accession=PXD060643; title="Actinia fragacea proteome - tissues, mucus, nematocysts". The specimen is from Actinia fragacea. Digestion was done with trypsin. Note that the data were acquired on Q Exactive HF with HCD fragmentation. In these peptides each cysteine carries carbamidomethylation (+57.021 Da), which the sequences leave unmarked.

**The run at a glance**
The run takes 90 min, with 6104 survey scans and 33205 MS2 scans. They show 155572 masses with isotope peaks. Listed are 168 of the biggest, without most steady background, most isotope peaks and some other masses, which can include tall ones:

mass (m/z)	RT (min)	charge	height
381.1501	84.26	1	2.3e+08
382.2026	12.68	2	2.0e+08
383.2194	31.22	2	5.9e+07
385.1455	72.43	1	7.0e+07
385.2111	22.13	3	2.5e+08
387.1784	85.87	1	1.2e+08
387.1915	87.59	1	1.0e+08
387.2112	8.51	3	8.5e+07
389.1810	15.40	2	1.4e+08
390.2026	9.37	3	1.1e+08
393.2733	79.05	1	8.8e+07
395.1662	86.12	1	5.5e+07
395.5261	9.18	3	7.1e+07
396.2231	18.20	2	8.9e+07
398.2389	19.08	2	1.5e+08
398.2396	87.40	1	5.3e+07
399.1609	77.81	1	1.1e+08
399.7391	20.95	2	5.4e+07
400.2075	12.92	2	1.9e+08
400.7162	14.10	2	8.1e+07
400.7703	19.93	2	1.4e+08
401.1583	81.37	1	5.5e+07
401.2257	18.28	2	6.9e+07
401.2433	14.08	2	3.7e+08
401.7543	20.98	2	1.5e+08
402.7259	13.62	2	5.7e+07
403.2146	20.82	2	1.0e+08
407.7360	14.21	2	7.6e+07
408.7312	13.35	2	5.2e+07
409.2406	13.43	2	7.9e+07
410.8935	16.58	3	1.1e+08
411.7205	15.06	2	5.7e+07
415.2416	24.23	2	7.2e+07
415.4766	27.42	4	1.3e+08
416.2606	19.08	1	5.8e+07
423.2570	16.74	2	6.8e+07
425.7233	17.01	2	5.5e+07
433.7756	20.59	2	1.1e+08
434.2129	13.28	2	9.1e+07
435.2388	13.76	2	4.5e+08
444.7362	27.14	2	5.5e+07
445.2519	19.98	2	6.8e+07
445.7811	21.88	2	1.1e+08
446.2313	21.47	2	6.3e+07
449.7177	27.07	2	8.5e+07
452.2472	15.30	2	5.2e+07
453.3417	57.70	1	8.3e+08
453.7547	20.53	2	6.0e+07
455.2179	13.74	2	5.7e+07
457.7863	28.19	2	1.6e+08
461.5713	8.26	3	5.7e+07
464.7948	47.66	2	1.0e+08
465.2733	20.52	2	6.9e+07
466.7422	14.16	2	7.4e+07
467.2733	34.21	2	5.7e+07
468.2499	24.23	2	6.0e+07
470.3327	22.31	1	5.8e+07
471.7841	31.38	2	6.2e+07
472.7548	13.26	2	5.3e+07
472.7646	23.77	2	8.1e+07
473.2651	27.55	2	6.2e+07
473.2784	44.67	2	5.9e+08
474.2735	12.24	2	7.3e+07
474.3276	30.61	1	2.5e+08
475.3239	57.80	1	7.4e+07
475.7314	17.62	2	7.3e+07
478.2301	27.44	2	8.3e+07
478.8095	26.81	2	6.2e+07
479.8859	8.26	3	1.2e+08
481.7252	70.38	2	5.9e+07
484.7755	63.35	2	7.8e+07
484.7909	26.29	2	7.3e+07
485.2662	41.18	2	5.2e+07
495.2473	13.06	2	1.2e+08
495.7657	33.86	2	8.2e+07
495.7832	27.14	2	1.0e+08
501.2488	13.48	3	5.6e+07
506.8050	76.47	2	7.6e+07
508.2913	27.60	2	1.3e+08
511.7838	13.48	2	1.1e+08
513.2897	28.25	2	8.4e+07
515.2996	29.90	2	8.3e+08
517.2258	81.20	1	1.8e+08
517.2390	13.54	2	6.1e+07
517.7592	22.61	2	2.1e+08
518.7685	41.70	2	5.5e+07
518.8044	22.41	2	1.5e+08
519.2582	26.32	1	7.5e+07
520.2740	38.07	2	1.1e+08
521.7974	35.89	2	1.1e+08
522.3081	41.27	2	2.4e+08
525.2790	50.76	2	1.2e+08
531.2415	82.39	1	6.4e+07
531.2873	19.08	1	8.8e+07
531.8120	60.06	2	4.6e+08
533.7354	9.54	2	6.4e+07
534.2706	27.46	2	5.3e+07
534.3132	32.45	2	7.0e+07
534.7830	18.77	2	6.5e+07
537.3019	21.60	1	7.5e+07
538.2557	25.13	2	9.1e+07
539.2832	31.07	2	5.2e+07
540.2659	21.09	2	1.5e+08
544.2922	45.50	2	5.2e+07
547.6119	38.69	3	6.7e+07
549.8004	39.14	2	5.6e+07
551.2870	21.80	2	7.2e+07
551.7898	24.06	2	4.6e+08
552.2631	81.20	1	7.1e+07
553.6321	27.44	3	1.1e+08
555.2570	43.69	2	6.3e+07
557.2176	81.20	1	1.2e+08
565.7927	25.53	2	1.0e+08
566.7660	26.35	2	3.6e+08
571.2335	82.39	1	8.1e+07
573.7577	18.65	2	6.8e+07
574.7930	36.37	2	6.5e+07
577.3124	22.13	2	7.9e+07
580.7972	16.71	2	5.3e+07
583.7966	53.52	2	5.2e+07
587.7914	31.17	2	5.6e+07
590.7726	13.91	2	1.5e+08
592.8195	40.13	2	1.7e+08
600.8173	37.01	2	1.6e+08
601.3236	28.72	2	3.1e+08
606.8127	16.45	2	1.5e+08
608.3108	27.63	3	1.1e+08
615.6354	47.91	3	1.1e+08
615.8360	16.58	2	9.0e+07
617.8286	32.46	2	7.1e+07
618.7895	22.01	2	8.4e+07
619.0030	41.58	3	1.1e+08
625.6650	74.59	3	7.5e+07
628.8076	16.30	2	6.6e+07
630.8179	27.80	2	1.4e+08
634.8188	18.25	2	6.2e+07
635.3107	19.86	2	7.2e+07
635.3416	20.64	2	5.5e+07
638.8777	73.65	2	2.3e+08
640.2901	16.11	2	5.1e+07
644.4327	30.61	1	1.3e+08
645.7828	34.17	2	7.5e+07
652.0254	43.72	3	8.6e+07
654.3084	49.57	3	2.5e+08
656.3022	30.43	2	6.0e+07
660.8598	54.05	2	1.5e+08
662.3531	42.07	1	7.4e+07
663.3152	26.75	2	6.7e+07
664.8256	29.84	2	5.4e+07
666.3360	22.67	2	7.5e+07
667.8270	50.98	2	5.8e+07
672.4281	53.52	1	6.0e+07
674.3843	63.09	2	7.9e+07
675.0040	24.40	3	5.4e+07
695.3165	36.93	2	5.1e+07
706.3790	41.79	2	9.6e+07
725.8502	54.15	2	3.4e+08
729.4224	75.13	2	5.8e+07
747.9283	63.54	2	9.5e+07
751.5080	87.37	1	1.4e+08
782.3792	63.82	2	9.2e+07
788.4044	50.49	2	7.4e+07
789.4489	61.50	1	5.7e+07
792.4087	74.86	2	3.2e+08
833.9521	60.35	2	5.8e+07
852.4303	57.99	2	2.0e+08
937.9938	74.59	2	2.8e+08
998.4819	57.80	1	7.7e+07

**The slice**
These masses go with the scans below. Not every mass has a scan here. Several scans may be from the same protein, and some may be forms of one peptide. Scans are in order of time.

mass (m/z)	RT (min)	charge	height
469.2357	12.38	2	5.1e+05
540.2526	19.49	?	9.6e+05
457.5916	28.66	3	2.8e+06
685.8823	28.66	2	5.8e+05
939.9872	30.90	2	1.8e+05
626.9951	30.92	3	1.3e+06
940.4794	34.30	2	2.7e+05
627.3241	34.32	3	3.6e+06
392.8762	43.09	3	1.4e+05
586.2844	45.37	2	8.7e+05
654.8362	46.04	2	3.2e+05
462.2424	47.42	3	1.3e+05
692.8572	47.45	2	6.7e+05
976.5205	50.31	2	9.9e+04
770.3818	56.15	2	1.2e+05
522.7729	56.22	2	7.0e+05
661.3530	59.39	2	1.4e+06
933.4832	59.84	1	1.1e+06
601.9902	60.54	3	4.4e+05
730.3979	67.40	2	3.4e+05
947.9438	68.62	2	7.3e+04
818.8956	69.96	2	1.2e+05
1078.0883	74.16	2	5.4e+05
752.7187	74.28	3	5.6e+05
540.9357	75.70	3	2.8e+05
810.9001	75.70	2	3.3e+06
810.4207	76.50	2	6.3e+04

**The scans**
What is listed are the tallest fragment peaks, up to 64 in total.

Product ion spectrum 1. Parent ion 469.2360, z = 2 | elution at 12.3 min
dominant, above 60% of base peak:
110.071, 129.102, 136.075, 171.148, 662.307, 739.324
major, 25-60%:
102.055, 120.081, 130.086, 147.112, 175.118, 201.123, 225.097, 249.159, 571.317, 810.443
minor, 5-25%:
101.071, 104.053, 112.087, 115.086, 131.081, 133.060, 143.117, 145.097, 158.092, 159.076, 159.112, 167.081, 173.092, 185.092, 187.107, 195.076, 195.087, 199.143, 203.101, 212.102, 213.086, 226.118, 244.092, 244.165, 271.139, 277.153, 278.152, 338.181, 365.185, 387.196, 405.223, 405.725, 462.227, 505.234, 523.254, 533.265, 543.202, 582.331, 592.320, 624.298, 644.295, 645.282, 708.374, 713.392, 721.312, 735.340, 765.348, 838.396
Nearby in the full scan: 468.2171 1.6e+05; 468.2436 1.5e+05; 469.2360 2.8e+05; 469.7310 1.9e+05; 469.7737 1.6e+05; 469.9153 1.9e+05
Proposed sequence: VVDTTGSMK
Chance of being right: 99%
Source protein: von Willebrand factor A domain-containing protein 7-like (LOC116305892, A0A6P8IX66, Actinia tenebrosa)
Fragment annotation:
104.05 → immonium M
129.10 → y1-H2O
130.09 → y1-NH3
147.11 → y1
171.15 → a2
199.14 → b2
278.15 → y2
365.19 → y3
523.25 → y5
624.30 → y6
721.31 → y7-H2O
739.32 → y7
838.40 → y8

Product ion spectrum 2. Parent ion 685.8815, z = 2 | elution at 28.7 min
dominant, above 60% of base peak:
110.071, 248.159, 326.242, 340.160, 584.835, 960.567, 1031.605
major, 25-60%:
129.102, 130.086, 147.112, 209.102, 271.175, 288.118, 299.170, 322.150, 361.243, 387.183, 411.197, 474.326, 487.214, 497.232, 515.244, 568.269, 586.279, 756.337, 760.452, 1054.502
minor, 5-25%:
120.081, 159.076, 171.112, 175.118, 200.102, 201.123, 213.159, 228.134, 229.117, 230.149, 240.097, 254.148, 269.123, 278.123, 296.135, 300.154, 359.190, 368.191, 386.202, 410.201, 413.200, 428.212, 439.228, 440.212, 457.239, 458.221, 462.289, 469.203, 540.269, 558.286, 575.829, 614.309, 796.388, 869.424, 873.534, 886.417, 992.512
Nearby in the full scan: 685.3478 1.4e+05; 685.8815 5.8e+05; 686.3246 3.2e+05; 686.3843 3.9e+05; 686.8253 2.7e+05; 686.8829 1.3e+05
Proposed sequence: TTHASLGQLTLTK
Chance of being right: 99%
Source protein: Carbonic anhydrase (LOC116293598, A0A6P8HPC0, Actinia tenebrosa)
Fragment annotation:
110.07 → immonium H
129.10 → y1-H2O
130.09 → y1-NH3
147.11 → y1
159.08 → int(AS)
171.11 → int(LG)
201.12 → int(SL)
209.10 → int(HA)
230.15 → y2-H2O
248.16 → y2
278.12 → int(HAS-H2O)
296.14 → int(HAS)
299.17 → int(LGQ)
322.15 → b3-H2O
340.16 → b3
361.24 → y3
386.20 → int(SLGQ)
411.20 → b4
462.29 → y4
575.83 → y11-H2O++
584.84 → y11++
760.45 → y7
796.39 → b8
873.53 → y8
960.57 → y9
992.51 → b10-H2O
1031.61 → y10

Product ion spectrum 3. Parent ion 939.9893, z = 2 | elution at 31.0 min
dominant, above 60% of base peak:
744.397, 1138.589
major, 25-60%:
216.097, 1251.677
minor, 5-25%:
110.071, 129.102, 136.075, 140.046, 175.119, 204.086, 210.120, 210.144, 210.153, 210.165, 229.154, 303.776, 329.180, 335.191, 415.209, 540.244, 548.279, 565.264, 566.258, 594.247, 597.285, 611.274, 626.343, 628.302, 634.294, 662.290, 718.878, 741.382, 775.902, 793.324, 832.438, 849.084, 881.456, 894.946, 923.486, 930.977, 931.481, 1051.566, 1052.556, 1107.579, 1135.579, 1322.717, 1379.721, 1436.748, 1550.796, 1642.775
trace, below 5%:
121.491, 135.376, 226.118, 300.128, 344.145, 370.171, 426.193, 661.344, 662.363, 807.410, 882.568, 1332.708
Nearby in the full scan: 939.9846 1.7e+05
Proposed sequence: TNINGGAISLGHPVGTSGAR
Chance of being right: 99%
Source protein: 3-ketoacyl-CoA thiolase, mitochondrial-like (LOC116307168, A0A6P8J7X2, Actinia tenebrosa)
Fragment annotation:
110.07 → immonium H
175.12 → y1
216.10 → b2
300.13 → int(NGGA)
329.18 → b3
426.19 → b4-NH3
540.24 → b6-NH3
548.28 → y6
611.27 → b7-NH3
626.34 → y13++
628.30 → b7
718.88 → y16++
741.38 → b8
744.40 → y8
775.90 → y17++
832.44 → y18++
881.46 → y9
923.49 → b10-H2O
930.98 → precursor-H2O++
931.48 → precursor-NH3++
1051.57 → y11
1107.58 → a12
1135.58 → b12
1138.59 → y12
1251.68 → y13
1322.72 → y14
1379.72 → y15
1436.75 → y16
1550.80 → y17

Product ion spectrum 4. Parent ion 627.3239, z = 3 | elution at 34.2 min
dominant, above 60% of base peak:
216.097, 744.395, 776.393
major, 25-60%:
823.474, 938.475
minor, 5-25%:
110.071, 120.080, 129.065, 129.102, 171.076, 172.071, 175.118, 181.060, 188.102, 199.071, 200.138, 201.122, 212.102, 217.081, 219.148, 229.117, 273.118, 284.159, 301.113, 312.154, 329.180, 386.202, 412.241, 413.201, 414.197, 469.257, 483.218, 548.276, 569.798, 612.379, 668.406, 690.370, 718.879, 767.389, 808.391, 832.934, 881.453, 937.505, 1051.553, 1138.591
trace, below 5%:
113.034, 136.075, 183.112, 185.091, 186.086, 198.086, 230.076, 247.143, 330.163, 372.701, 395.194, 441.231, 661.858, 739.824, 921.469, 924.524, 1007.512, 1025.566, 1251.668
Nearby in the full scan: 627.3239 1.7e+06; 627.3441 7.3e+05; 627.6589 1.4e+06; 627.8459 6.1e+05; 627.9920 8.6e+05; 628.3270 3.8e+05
Against scan 3, the neutral mass is about 0.99 Da heavier. The peaks in common include scan 3's y1, y6, y8, y9, y11, y12, y13 and y16++. Shifted by that mass, divided by the ion's charge: that scan's y17++ to 776.39, y18++ to 832.93.
Proposed sequence: TNIN(+0.98)GGAISLGHPVGTSGAR
Chance of being right: 99%
Source protein: 3-ketoacyl-CoA thiolase, mitochondrial-like (LOC116307168, A0A6P8J7X2, Actinia tenebrosa)
Fragment annotation:
110.07 → immonium H
129.07 → int(GA)
175.12 → y1
183.11 → int(IS-H2O)
186.09 → int(GGA)
188.10 → a2
198.09 → b2-H2O
199.07 → b2-NH3
201.12 → int(IS)
216.10 → b2
229.12 → int(IN(+0.98))
230.08 → int(N(+0.98)GG)
301.11 → int(N(+0.98)GGA)
312.15 → b3-NH3
329.18 → b3
372.70 → y8++
441.23 → y9++
483.22 → b5-H2O
548.28 → y6
569.80 → y12++
661.86 → y14++
690.37 → y15++
718.88 → y16++
744.40 → y8
767.39 → y17-H2O++
776.39 → y17++
832.93 → y18++
881.45 → y9
938.48 → y10
1051.55 → y11
1138.59 → y12
1251.67 → y13

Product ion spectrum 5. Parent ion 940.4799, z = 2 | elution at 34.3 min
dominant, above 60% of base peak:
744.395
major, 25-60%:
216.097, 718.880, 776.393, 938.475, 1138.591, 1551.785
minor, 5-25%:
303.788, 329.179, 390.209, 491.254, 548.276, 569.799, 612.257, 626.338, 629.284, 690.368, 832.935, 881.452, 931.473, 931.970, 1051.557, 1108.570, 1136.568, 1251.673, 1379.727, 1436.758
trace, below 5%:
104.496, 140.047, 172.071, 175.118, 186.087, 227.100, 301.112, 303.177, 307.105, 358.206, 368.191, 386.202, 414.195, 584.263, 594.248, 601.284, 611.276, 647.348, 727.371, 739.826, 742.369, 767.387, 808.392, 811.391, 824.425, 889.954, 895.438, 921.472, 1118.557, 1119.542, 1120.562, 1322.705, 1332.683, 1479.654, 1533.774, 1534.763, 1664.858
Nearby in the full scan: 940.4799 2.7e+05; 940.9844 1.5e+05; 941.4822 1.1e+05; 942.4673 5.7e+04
The same neutral mass as scan 4, at another charge and at about the same time. Recurring here: scan 4's y11, y12, y12++, y13, y15++, y16++, y17++ and y18++.
Proposed sequence: TNIN(+0.98)GGAISLGHPVGTSGAR
Chance of being right: 99%
Source protein: 3-ketoacyl-CoA thiolase, mitochondrial-like (LOC116307168, A0A6P8J7X2, Actinia tenebrosa)
Fragment annotation:
175.12 → y1
186.09 → int(GGA)
216.10 → b2
301.11 → int(N(+0.98)GGA)
303.18 → y3
329.18 → b3
390.21 → y4
491.25 → y5
548.28 → y6
569.80 → y12++
611.28 → b7-H2O
612.26 → b7-NH3
626.34 → y13++
629.28 → b7
647.35 → y7
690.37 → y15++
718.88 → y16++
727.37 → y8-NH3
742.37 → b8
744.40 → y8
767.39 → y17-H2O++
776.39 → y17++
811.39 → b9-H2O
824.43 → y18-NH3++
832.94 → y18++
881.45 → y9
889.95 → y19++
931.47 → precursor-H2O++
931.97 → precursor-NH3++
938.48 → y10
1051.56 → y11
1108.57 → a12
1118.56 → b12-H2O
1119.54 → b12-NH3
1136.57 → b12
1138.59 → y12
1251.67 → y13
1322.71 → y14
1332.68 → b14
1379.73 → y15
1436.76 → y16
1533.77 → y17-H2O
1534.76 → y17-NH3
1551.79 → y17
1664.86 → y18

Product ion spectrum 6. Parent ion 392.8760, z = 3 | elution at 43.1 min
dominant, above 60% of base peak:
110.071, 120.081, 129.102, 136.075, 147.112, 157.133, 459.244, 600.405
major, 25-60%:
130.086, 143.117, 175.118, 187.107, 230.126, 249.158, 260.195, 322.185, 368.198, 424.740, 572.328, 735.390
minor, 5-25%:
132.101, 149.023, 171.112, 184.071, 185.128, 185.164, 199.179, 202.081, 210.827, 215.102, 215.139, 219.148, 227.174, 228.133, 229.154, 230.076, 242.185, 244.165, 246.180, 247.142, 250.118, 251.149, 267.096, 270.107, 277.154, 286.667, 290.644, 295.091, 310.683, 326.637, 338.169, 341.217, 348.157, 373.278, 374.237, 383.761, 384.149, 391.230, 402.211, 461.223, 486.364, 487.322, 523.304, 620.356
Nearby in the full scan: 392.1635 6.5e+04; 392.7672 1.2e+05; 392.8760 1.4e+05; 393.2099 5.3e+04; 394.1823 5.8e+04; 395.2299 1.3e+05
Proposed sequence: NDVLYLHFR
Chance of being right: 99%
Source protein: Dynein assembly factor 1, axonemal-like (LOC116306433, A0A6P8IYV9, Actinia tenebrosa)
Fragment annotation:
110.07 → immonium H
120.08 → immonium F
136.08 → immonium Y
175.12 → y1
202.08 → a2
230.08 → b2
230.13 → y3++
286.67 → y4++
322.19 → y2
368.20 → y5++
424.74 → y6++
459.24 → y3
572.33 → y4
735.39 → y5

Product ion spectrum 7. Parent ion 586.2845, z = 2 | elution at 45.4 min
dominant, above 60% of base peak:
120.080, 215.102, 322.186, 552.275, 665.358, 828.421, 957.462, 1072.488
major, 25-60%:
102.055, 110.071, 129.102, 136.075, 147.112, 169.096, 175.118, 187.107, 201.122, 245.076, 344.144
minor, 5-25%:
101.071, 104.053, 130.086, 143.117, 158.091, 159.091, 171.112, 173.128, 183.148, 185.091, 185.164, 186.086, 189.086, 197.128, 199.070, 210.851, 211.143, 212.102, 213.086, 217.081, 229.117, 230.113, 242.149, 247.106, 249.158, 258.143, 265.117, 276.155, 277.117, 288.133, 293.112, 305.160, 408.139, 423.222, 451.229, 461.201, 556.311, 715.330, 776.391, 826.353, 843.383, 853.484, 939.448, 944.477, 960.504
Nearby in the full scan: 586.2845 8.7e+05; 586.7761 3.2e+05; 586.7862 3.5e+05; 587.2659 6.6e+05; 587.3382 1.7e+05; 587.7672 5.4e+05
Proposed sequence: VDEYLTEFR
Chance of being right: 99%
Source protein: Guanylate-binding protein 4-like (LOC116308678, A0A6P8JBE5, Actinia tenebrosa)
Fragment annotation:
102.06 → immonium E
120.08 → immonium F
136.08 → immonium Y
158.09 → y1-NH3
175.12 → y1
187.11 → a2
215.10 → b2
217.08 → int(DE-CO)
245.08 → int(DE)
265.12 → int(EY-CO)
277.12 → int(EF)
293.11 → int(EY)
305.16 → y2-NH3
322.19 → y2
344.14 → b3
408.14 → int(DEY)
451.23 → y3
552.28 → y4
665.36 → y5
828.42 → y6
939.45 → y7-H2O
957.46 → y7
1072.49 → y8

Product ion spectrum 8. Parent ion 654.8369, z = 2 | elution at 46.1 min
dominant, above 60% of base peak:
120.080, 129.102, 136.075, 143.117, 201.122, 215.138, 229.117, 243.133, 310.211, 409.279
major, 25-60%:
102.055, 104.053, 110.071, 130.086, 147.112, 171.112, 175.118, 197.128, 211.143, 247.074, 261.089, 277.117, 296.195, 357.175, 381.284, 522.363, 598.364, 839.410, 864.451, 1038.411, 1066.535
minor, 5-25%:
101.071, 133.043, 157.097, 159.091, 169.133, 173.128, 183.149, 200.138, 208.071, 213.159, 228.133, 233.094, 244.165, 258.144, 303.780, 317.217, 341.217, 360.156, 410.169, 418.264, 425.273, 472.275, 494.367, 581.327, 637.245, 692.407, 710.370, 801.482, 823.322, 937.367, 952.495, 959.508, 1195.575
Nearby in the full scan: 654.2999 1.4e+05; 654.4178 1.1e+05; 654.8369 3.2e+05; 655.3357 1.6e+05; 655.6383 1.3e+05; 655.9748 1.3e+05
Proposed sequence: IENLEEYTGLK
Chance of being right: 99%
Source protein: Dynein assembly factor 1, axonemal-like (LOC116306433, A0A6P8IYV9, Actinia tenebrosa)
Fragment annotation:
102.06 → immonium E
129.10 → y1-H2O
130.09 → y1-NH3
136.08 → immonium Y
147.11 → y1
215.14 → a2
243.13 → b2
317.22 → y3
357.18 → b3
418.26 → y4
581.33 → y5
710.37 → y6
839.41 → y7
952.50 → y8
1066.54 → y9
1195.58 → y10

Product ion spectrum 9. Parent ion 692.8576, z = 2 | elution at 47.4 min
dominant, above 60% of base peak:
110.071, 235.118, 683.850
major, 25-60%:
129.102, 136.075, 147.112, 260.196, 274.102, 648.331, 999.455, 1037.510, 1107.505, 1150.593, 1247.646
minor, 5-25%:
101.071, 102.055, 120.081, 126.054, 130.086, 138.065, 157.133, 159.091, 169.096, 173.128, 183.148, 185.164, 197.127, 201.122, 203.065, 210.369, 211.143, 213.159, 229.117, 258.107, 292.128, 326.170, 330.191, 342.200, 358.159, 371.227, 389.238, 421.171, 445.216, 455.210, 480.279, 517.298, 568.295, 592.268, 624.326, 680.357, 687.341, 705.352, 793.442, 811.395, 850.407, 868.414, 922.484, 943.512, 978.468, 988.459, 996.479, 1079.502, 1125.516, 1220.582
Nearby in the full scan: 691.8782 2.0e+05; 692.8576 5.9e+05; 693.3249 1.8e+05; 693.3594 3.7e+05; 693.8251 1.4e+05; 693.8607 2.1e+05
Proposed sequence: HPLDEIYQELK
Chance of being right: 99%
Source protein: Carboxypeptidase B-like (LOC116293345, A0A6P8HJR5, Actinia tenebrosa)
Fragment annotation:
101.07 → immonium Q
102.06 → immonium E
110.07 → immonium H
129.10 → y1-H2O
130.09 → y1-NH3
136.08 → immonium Y
147.11 → y1
183.15 → int(PL-CO)
201.12 → int(LD-CO)
211.14 → int(PL)
229.12 → int(LD)
235.12 → b2
258.11 → int(QE)
260.20 → y2
292.13 → int(YQ)
326.17 → int(PLD)
330.19 → b3-H2O
358.16 → int(LDE)
371.23 → y3-H2O
389.24 → y3
421.17 → int(YQE)
445.22 → b4-H2O
455.21 → int(PLDE)
517.30 → y4
568.30 → int(PLDEI)
592.27 → b5
624.33 → y10++
680.36 → y5
683.85 → precursor-H2O++
687.34 → b6-H2O
705.35 → b6
793.44 → y6
850.41 → b7-H2O
868.41 → b7
922.48 → y7
978.47 → b8-H2O
996.48 → b8
1037.51 → y8
1107.51 → b9-H2O
1125.52 → b9
1150.59 → y9
1220.58 → b10-H2O
1247.65 → y10

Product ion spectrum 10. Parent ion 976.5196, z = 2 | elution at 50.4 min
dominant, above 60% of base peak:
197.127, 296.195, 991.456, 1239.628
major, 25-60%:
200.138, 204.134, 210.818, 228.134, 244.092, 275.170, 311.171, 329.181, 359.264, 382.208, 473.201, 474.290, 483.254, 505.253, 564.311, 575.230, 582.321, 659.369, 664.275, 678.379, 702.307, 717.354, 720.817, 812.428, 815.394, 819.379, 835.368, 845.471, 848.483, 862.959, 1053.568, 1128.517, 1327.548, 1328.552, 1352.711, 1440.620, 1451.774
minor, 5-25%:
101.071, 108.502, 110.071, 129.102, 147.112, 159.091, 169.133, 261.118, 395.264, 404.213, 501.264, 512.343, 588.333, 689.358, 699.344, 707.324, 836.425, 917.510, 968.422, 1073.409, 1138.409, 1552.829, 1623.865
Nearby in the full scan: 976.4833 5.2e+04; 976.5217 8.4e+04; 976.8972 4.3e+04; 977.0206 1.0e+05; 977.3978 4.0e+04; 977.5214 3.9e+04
Proposed sequence: NLTATVLGEHASVAALEAGK
Chance of being right: 99%
Source protein: 3-ketoacyl-CoA thiolase, mitochondrial-like (LOC116307168, A0A6P8J7X2, Actinia tenebrosa)
Fragment annotation:
110.07 → immonium H
129.10 → y1-H2O
147.11 → y1
200.14 → a2
204.13 → y2
228.13 → b2
275.17 → y3
311.17 → b3-H2O
329.18 → b3
382.21 → b4-H2O
404.21 → y4
483.25 → b5-H2O
501.26 → b5
582.32 → b6-H2O
588.33 → y6
659.37 → y7
812.43 → y17++
845.47 → y9
862.96 → y18++
1053.57 → y11
1239.63 → y13
1352.71 → y14
1451.77 → y15
1552.83 → y16
1623.87 → y17

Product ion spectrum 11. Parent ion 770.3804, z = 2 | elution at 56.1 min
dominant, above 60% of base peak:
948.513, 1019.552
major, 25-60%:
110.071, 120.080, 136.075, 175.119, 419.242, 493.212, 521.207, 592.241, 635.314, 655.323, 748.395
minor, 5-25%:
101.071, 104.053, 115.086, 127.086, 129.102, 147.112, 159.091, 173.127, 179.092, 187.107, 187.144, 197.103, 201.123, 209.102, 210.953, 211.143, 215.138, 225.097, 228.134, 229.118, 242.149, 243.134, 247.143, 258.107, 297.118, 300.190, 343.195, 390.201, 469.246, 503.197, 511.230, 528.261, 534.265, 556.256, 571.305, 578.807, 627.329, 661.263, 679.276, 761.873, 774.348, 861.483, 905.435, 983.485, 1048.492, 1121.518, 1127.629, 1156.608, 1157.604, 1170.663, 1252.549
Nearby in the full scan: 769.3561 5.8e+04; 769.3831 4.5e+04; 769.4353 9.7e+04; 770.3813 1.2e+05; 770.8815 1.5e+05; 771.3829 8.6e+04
Proposed sequence: (-17.03)-QGQSHASLITDMLR
Chance of being right: 99%
Source protein: Dynein assembly factor 1, axonemal-like (LOC116306433, A0A6P8IYV9, Actinia tenebrosa)
Fragment annotation:
101.07 → immonium Q
104.05 → immonium M
110.07 → immonium H
173.13 → int(SL-CO)
175.12 → y1
187.14 → int(IT-CO)
197.10 → int(SH-CO)
201.12 → int(SL)
209.10 → int(HA)
215.14 → int(IT)
225.10 → int(SH)
297.12 → b3
419.24 → y3
493.21 → a5
503.20 → b5-H2O
521.21 → b5
534.27 → y4
578.81 → y10++
592.24 → b6
635.31 → y5
661.26 → b7-H2O
679.28 → b7
748.40 → y6
761.87 → precursor-NH3++
774.35 → b8-H2O
861.48 → y7
905.44 → b9
948.51 → y8
1019.55 → y9
1121.52 → b11
1156.61 → y10
1157.60 → y10 M+1
1252.55 → b12

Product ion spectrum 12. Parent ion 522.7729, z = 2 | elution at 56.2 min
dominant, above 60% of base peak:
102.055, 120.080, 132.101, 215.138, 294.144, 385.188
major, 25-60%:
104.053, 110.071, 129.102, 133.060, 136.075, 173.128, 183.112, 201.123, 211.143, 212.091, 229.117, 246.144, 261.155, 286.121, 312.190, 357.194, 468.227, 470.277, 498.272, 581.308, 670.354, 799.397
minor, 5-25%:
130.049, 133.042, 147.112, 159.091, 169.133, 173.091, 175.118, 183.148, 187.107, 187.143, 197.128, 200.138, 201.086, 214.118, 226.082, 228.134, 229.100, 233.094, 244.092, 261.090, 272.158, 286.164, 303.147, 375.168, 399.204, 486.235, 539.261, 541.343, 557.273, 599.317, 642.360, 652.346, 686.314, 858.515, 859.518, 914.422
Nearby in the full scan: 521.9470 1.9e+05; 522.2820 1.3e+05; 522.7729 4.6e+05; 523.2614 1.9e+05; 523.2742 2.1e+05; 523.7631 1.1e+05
Proposed sequence: LPMGVTAENL
Chance of being right: 99%
Source protein: 3-ketoacyl-CoA thiolase, mitochondrial-like (LOC116307168, A0A6P8J7X2, Actinia tenebrosa)
Fragment annotation:
102.06 → immonium E
104.05 → immonium M
132.10 → y1
183.15 → a2
211.14 → b2
228.13 → y2-H2O
229.12 → y2-NH3
246.14 → y2
272.16 → int(VTA)
286.12 → int(PMG)
385.19 → int(PMGV)
399.20 → b4
470.28 → a5
486.24 → int(PMGVT)
498.27 → b5
557.27 → int(PMGVTA)
581.31 → b6-H2O
599.32 → b6
642.36 → a7
652.35 → b7-H2O
670.35 → b7
799.40 → b8
914.42 → y9-NH3

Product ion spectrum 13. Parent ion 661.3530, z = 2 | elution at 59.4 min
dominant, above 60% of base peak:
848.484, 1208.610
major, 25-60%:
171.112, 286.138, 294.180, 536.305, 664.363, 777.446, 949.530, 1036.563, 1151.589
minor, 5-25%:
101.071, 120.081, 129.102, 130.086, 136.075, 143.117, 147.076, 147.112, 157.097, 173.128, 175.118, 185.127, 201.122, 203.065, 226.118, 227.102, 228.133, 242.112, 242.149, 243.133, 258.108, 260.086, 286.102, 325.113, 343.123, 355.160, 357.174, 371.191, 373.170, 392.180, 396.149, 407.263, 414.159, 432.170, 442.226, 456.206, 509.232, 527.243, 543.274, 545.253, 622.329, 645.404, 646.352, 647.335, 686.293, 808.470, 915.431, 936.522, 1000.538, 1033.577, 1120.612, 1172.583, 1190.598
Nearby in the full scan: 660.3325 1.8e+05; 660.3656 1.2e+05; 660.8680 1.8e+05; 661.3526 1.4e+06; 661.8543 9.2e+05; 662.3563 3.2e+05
Proposed sequence: GLN(+0.98)SLTAQELFK
Chance of being right: 40%
Other candidates: GLN(+0.98)LSTAQELFK [30%]
Fragment annotation (first sequence):
101.07 → immonium Q
120.08 → immonium F
129.10 → y1-H2O
130.09 → y1-NH3
143.12 → a2
147.11 → y1
171.11 → b2
286.14 → b3
294.18 → y2
355.16 → b4-H2O
371.19 → int(QEL)
373.17 → b4
407.26 → y3
442.23 → int(AQEL)
536.31 → y4
646.35 → y5-H2O
647.34 → y5-NH3
664.36 → y5
915.43 → b9
949.53 → y8
1036.56 → y9
1151.59 → y10

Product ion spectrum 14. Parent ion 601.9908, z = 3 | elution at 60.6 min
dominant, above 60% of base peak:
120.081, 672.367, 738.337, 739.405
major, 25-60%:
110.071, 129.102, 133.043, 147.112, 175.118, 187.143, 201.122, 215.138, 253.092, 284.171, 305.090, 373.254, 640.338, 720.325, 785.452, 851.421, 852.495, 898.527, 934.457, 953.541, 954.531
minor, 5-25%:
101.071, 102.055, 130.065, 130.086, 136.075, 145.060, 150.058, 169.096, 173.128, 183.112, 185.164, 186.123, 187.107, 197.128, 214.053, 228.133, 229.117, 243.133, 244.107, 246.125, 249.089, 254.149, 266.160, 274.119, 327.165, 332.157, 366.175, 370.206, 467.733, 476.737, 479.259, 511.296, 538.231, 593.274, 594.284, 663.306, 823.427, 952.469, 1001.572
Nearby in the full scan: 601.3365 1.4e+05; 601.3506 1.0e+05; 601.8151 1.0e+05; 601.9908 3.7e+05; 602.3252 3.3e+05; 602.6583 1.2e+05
Proposed sequence: HDIIDSGITIVENLHK
Chance of being right: 99%
Source protein: Syntaxin-binding protein 1-like isoform X1 (LOC116303454, A0A6P8IPR0, Actinia tenebrosa)
Fragment annotation:
102.06 → immonium E
110.07 → immonium H
129.10 → y1-H2O
130.09 → y1-NH3
145.06 → int(SG)
147.11 → y1
187.14 → int(IT-CO)
197.13 → int(IT-H2O)
201.12 → int(DI-CO)
215.14 → int(IT)
228.13 → int(NL)
229.12 → int(DI)
253.09 → b2
266.16 → y2-H2O
284.17 → y2
332.16 → b6-H2O++
366.18 → b3
370.21 → y6++
467.73 → b9-H2O++
476.74 → b9++
479.26 → b4
511.30 → y4
594.28 → b5
640.34 → y5
663.31 → b6-H2O
720.33 → b7-H2O
738.34 → b7
739.41 → y6
823.43 → a8
851.42 → b8
852.50 → y7
934.46 → b9-H2O
952.47 → b9
953.54 → y8

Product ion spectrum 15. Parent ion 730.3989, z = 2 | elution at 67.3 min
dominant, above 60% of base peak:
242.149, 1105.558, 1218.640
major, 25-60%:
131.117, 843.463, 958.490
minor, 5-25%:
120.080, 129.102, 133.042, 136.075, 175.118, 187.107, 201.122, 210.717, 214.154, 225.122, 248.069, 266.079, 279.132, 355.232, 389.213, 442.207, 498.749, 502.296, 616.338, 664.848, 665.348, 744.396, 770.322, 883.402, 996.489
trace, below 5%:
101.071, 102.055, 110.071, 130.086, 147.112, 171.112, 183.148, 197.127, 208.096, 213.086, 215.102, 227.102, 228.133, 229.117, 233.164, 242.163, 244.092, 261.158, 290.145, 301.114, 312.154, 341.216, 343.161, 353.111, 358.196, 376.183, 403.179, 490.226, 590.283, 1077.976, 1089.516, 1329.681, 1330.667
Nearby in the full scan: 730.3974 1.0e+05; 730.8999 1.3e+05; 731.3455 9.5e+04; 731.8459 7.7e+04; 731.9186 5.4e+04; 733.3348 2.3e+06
Proposed sequence: IQIFDVQNLVDR
Chance of being right: 99%
Source protein: Carboxypeptidase B-like (LOC116293345, A0A6P8HJR5, Actinia tenebrosa)
Fragment annotation:
101.07 → immonium Q
120.08 → immonium F
175.12 → y1
187.11 → int(DV-CO)
214.15 → a2
215.10 → int(DV)
225.12 → b2-NH3
228.13 → int(VQ)
233.16 → int(IF-CO)
242.15 → b2
261.16 → int(IF)
290.15 → y2
343.16 → int(DVQ)
355.23 → b3
376.18 → int(IFD)
389.21 → y3
490.23 → int(FDVQ)
502.30 → b4
616.34 → y5
664.85 → y11-H2O++
665.35 → y11-H2O++ M+1
744.40 → y6
843.46 → y7
958.49 → b8
1105.56 → y9
1218.64 → y10
1329.68 → y11-NH3

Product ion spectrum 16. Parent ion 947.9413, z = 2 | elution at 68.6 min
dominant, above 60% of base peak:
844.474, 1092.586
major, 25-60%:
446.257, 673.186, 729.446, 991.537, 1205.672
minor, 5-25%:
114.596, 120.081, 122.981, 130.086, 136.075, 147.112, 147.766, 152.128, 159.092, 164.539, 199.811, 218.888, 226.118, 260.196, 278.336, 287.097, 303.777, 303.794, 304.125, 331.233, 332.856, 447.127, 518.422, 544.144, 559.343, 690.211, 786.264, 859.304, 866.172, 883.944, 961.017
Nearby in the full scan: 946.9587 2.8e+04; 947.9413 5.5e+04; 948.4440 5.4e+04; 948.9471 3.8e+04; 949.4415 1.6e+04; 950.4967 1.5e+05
Proposed sequence: GGGDCNELTFN(+0.98)GIIDAIK
Chance of being right: 99%
Source protein: von Willebrand factor A domain-containing protein 7-like (LOC116305892, A0A6P8IX66, Actinia tenebrosa)
Fragment annotation:
120.08 → immonium F
130.09 → y1-NH3
147.11 → y1
260.20 → y2
287.10 → b4
331.23 → y3
446.26 → y4
447.13 → b5
544.14 → b6-NH3
559.34 → y5
673.19 → b7-NH3
690.21 → b7
729.45 → y7
786.26 → b8-NH3
844.47 → y8
991.54 → y9
1092.59 → y10
1205.67 → y11

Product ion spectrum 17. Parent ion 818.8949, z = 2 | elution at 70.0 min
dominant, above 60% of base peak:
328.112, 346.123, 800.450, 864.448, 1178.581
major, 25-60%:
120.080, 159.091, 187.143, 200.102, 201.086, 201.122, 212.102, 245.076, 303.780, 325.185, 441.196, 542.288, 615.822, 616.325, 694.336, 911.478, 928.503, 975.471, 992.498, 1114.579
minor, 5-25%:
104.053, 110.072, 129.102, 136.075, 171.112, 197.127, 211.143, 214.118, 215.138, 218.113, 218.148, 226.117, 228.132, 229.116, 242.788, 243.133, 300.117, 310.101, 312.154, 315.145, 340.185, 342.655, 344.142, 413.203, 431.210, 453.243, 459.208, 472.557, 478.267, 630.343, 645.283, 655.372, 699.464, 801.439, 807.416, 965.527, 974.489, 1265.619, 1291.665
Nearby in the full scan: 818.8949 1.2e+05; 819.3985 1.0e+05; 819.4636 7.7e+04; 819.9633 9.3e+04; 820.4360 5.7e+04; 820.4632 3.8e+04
Proposed sequence: EDTLWQGLTDM(+15.99)LAK
Chance of being right: 99%
Source protein: 3-ketoacyl-CoA thiolase, mitochondrial-like (LOC116307168, A0A6P8J7X2, Actinia tenebrosa)
Fragment annotation:
104.05 → immonium M
129.10 → y1-H2O
159.09 → immonium W
171.11 → int(GL)
187.14 → int(TL-CO)
197.13 → int(TL-H2O)
201.12 → y2-NH3
215.14 → int(TL)
218.15 → y2
245.08 → b2
315.15 → int(WQ)
328.11 → b3-H2O
346.12 → b3
431.21 → a4
441.20 → b4-H2O
459.21 → b4
478.27 → y4
630.34 → y6-CH4SO
645.28 → b5
694.34 → y6
800.45 → y8-CH4SO
807.42 → y7
864.45 → y8
928.50 → y9-CH4SO
974.49 → y9-H2O
975.47 → y9-NH3
992.50 → y9
1114.58 → y10-CH4SO
1178.58 → y10
1291.67 → y11

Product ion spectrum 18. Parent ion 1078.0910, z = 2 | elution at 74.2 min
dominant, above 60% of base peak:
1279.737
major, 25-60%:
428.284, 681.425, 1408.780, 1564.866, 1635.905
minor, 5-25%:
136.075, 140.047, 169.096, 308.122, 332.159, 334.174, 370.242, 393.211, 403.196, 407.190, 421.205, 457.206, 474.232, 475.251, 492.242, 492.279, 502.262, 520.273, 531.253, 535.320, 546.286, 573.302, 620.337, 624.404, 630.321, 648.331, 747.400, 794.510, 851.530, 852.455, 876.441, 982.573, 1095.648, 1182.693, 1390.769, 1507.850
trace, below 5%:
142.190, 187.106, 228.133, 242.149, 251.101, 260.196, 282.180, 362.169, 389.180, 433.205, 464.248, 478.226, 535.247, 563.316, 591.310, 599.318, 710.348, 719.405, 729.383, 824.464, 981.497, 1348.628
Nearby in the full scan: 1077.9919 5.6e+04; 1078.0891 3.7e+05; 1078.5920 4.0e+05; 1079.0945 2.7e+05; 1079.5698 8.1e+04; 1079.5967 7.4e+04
Proposed sequence: VSYGIAGVEPSIMGIGPVPAIK
Chance of being right: 99%
Source protein: 3-ketoacyl-CoA thiolase, mitochondrial-like (LOC116307168, A0A6P8J7X2, Actinia tenebrosa)
Fragment annotation:
136.08 → immonium Y
169.10 → b2-H2O
187.11 → b2
228.13 → int(AGV)
242.15 → int(GIA)
251.10 → int(SY)
260.20 → y2
282.18 → int(PAI)
308.12 → int(SYG)
332.16 → b3-H2O
334.17 → int(YGI)
389.18 → b4-H2O
407.19 → b4
421.21 → int(SYGI)
428.28 → y4
492.28 → a5
502.26 → b5-H2O
520.27 → b5
563.32 → a6
573.30 → b6-H2O
591.31 → b6
599.32 → int(PSIMGI)
620.34 → a7
624.40 → y6
630.32 → b7-H2O
648.33 → b7
681.43 → y7
719.41 → a8
729.38 → b8-H2O
747.40 → b8
794.51 → y8
851.53 → y9
876.44 → b9
982.57 → y10
1095.65 → y11
1182.69 → y12
1279.74 → y13
1390.77 → y14-H2O
1408.78 → y14
1507.85 → y15
1564.87 → y16
1635.91 → y17

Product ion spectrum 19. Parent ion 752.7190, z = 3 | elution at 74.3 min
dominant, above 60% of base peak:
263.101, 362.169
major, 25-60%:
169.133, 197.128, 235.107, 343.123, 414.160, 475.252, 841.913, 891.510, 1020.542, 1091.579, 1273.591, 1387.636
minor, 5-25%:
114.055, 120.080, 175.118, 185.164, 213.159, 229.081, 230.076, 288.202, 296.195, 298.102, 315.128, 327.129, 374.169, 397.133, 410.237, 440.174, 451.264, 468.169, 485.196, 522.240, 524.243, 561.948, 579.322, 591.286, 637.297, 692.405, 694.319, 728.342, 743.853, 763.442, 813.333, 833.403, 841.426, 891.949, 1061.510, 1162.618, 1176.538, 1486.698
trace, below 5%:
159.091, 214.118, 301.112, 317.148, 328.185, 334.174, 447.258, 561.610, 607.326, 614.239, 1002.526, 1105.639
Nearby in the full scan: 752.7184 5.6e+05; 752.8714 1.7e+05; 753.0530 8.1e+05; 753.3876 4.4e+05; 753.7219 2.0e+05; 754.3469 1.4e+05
Proposed sequence: DFVIVPVVNPDGYIHTWER
Chance of being right: 99%
Source protein: Carboxypeptidase B-like (LOC116293345, A0A6P8HJR5, Actinia tenebrosa)
Fragment annotation:
120.08 → immonium F
159.09 → immonium W
169.13 → int(VP-CO)
175.12 → y1
185.16 → int(VI-CO)
197.13 → int(VP)
213.16 → int(VI)
214.12 → int(VN)
235.11 → a2
263.10 → b2
296.20 → int(VPV)
327.13 → int(NPD)
334.17 → a3
362.17 → b3
410.24 → int(PVVN)
447.26 → a4
475.25 → b4
591.29 → y4
637.30 → y10++
694.32 → y11++
728.34 → y5
743.85 → y12++
833.40 → y14-NH3++
841.43 → y6
841.91 → y14++
1061.51 → y8
1176.54 → y9
1273.59 → y10
1387.64 → y11
1486.70 → y12

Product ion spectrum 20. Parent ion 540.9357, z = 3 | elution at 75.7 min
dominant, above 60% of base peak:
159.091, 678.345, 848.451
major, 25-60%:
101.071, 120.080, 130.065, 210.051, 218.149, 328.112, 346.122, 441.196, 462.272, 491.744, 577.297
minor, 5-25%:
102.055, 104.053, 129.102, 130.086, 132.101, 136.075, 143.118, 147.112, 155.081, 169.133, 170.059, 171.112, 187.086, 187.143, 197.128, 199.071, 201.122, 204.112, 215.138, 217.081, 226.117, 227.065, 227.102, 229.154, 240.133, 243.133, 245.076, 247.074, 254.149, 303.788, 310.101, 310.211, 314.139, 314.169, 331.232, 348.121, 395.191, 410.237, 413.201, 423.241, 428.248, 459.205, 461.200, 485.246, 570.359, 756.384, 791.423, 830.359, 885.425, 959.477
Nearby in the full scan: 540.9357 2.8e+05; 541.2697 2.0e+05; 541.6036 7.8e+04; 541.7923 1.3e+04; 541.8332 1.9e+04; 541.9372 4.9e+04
Against scan 17, the neutral mass is about 15.99 Da lighter. Shared peaks include that scan's b2, b3, b4 and y2. Shifted by that mass: that scan's y4 to 462.27, y6 to 678.35, y7 to 791.42, y8 to 848.45.
Proposed sequence: EDTLWQGLTDMLAK
Chance of being right: 99%
Source protein: 3-ketoacyl-CoA thiolase, mitochondrial-like (LOC116307168, A0A6P8J7X2, Actinia tenebrosa)
Fragment annotation:
101.07 → immonium Q
102.06 → a1
104.05 → immonium M
129.10 → y1-H2O
130.09 → y1-NH3
143.12 → int(GL-CO)
147.11 → y1
159.09 → immonium W
171.11 → int(GL)
187.14 → int(TL-CO)
197.13 → int(TL-H2O)
201.12 → y2-NH3
215.14 → int(TL)
217.08 → a2
218.15 → y2
227.07 → b2-H2O
245.08 → b2
247.07 → int(DM)
328.11 → b3-H2O
331.23 → y3
346.12 → b3
348.12 → int(TDM)
441.20 → b4-H2O
459.21 → b4
461.20 → int(LTDM)
462.27 → y4
485.25 → int(LWQG)
577.30 → y5
678.35 → y6
791.42 → y7
830.36 → b7
848.45 → y8
959.48 → y9-NH3

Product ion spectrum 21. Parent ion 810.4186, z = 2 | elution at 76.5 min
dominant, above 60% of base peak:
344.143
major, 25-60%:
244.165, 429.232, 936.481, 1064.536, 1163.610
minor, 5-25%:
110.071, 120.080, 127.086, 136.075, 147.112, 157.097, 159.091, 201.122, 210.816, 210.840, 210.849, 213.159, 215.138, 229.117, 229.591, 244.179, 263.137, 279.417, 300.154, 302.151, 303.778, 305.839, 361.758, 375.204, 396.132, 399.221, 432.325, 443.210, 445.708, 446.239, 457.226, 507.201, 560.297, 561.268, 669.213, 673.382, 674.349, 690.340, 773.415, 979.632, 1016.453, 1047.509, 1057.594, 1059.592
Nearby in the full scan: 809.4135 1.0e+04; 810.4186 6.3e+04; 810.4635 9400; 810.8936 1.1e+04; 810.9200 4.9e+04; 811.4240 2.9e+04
Proposed sequence: IDDIVQYVLDAMPK
Chance of being right: 99%
Source protein: von Willebrand factor A domain-containing protein 7-like (LOC116305892, A0A6P8IX66, Actinia tenebrosa)
Fragment annotation:
136.08 → immonium Y
147.11 → y1
201.12 → a2
213.16 → int(IV)
229.12 → b2
244.17 → y2
263.14 → int(YV)
300.15 → int(LDA)
344.14 → b3
375.20 → y3
399.22 → int(VLDA)
429.23 → a4
443.21 → int(DDIV)
446.24 → y4
457.23 → b4
561.27 → y5
674.35 → y6
773.42 → y7
936.48 → y8
1047.51 → y9-NH3
1064.54 → y9
1163.61 → y10

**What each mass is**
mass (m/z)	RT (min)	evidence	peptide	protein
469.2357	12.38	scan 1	VVDTTGSMK	von Willebrand factor A domain-containing protein 7-like (A0A6P8IX66)
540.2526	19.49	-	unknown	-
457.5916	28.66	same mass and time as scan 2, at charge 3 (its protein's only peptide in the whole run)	TTHASLGQLTLTK	Carbonic anhydrase (A0A6P8HPC0) (rests on one peptide)
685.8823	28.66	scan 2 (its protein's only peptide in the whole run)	TTHASLGQLTLTK	Carbonic anhydrase (A0A6P8HPC0) (rests on one peptide)
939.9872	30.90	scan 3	TNINGGAISLGHPVGTSGAR	3-ketoacyl-CoA thiolase, mitochondrial-like (A0A6P8J7X2)
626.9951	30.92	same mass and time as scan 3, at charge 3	TNINGGAISLGHPVGTSGAR	3-ketoacyl-CoA thiolase, mitochondrial-like (A0A6P8J7X2)
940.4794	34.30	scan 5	TNIN(+0.98)GGAISLGHPVGTSGAR	3-ketoacyl-CoA thiolase, mitochondrial-like (A0A6P8J7X2)
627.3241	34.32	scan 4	TNIN(+0.98)GGAISLGHPVGTSGAR	3-ketoacyl-CoA thiolase, mitochondrial-like (A0A6P8J7X2)
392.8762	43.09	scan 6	NDVLYLHFR	Dynein assembly factor 1, axonemal-like (A0A6P8IYV9)
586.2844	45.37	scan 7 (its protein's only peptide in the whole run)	VDEYLTEFR	Guanylate-binding protein 4-like (A0A6P8JBE5) (rests on one peptide)
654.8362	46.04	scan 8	IENLEEYTGLK	Dynein assembly factor 1, axonemal-like (A0A6P8IYV9)
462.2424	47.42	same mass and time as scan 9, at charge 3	HPLDEIYQELK	Carboxypeptidase B-like (A0A6P8HJR5)
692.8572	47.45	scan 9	HPLDEIYQELK	Carboxypeptidase B-like (A0A6P8HJR5)
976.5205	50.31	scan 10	NLTATVLGEHASVAALEAGK	3-ketoacyl-CoA thiolase, mitochondrial-like (A0A6P8J7X2)
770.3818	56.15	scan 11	(-17.03)-QGQSHASLITDMLR	Dynein assembly factor 1, axonemal-like (A0A6P8IYV9)
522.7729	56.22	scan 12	LPMGVTAENL	3-ketoacyl-CoA thiolase, mitochondrial-like (A0A6P8J7X2)
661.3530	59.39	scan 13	GLN(+0.98)SLTAQELFK (only a guess)	-
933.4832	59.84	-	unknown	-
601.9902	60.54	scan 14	HDIIDSGITIVENLHK	Syntaxin-binding protein 1-like isoform X1 (A0A6P8IPR0)
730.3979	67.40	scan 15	IQIFDVQNLVDR	Carboxypeptidase B-like (A0A6P8HJR5)
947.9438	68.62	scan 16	GGGDCNELTFN(+0.98)GIIDAIK	von Willebrand factor A domain-containing protein 7-like (A0A6P8IX66)
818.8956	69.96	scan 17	EDTLWQGLTDM(+15.99)LAK	3-ketoacyl-CoA thiolase, mitochondrial-like (A0A6P8J7X2)
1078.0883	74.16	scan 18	VSYGIAGVEPSIMGIGPVPAIK	3-ketoacyl-CoA thiolase, mitochondrial-like (A0A6P8J7X2)
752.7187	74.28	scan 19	DFVIVPVVNPDGYIHTWER	Carboxypeptidase B-like (A0A6P8HJR5)
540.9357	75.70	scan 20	EDTLWQGLTDMLAK	3-ketoacyl-CoA thiolase, mitochondrial-like (A0A6P8J7X2)
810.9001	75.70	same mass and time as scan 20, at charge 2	EDTLWQGLTDMLAK	3-ketoacyl-CoA thiolase, mitochondrial-like (A0A6P8J7X2)
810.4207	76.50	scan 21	IDDIVQYVLDAMPK	von Willebrand factor A domain-containing protein 7-like (A0A6P8IX66)

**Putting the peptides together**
- Scans 1, 16 and 21: 3 peptides of von Willebrand factor A domain-containing protein 7-like (LOC116305892, A0A6P8IX66, Actinia tenebrosa). These scans cover residues 231-244, 346-354 and 413-430 of its 835 residues.
- Scans 3, 4, 5, 10, 12, 17, 18 and 20: 5 peptides of 3-ketoacyl-CoA thiolase, mitochondrial-like (LOC116307168, A0A6P8J7X2, Actinia tenebrosa). These scans cover residues 26-45, 145-168, 280-301 and 341-360 of its 397 residues.
- Scans 6, 8 and 11: 3 peptides of Dynein assembly factor 1, axonemal-like (LOC116306433, A0A6P8IYV9, Actinia tenebrosa). These scans cover residues 41-49, 54-64 and 359-372 of its 529 residues.
- Scans 9, 15 and 19: 3 peptides of Carboxypeptidase B-like (LOC116293345, A0A6P8HJR5, Actinia tenebrosa). These scans cover residues 87-98, 115-125 and 209-227 of its 414 residues.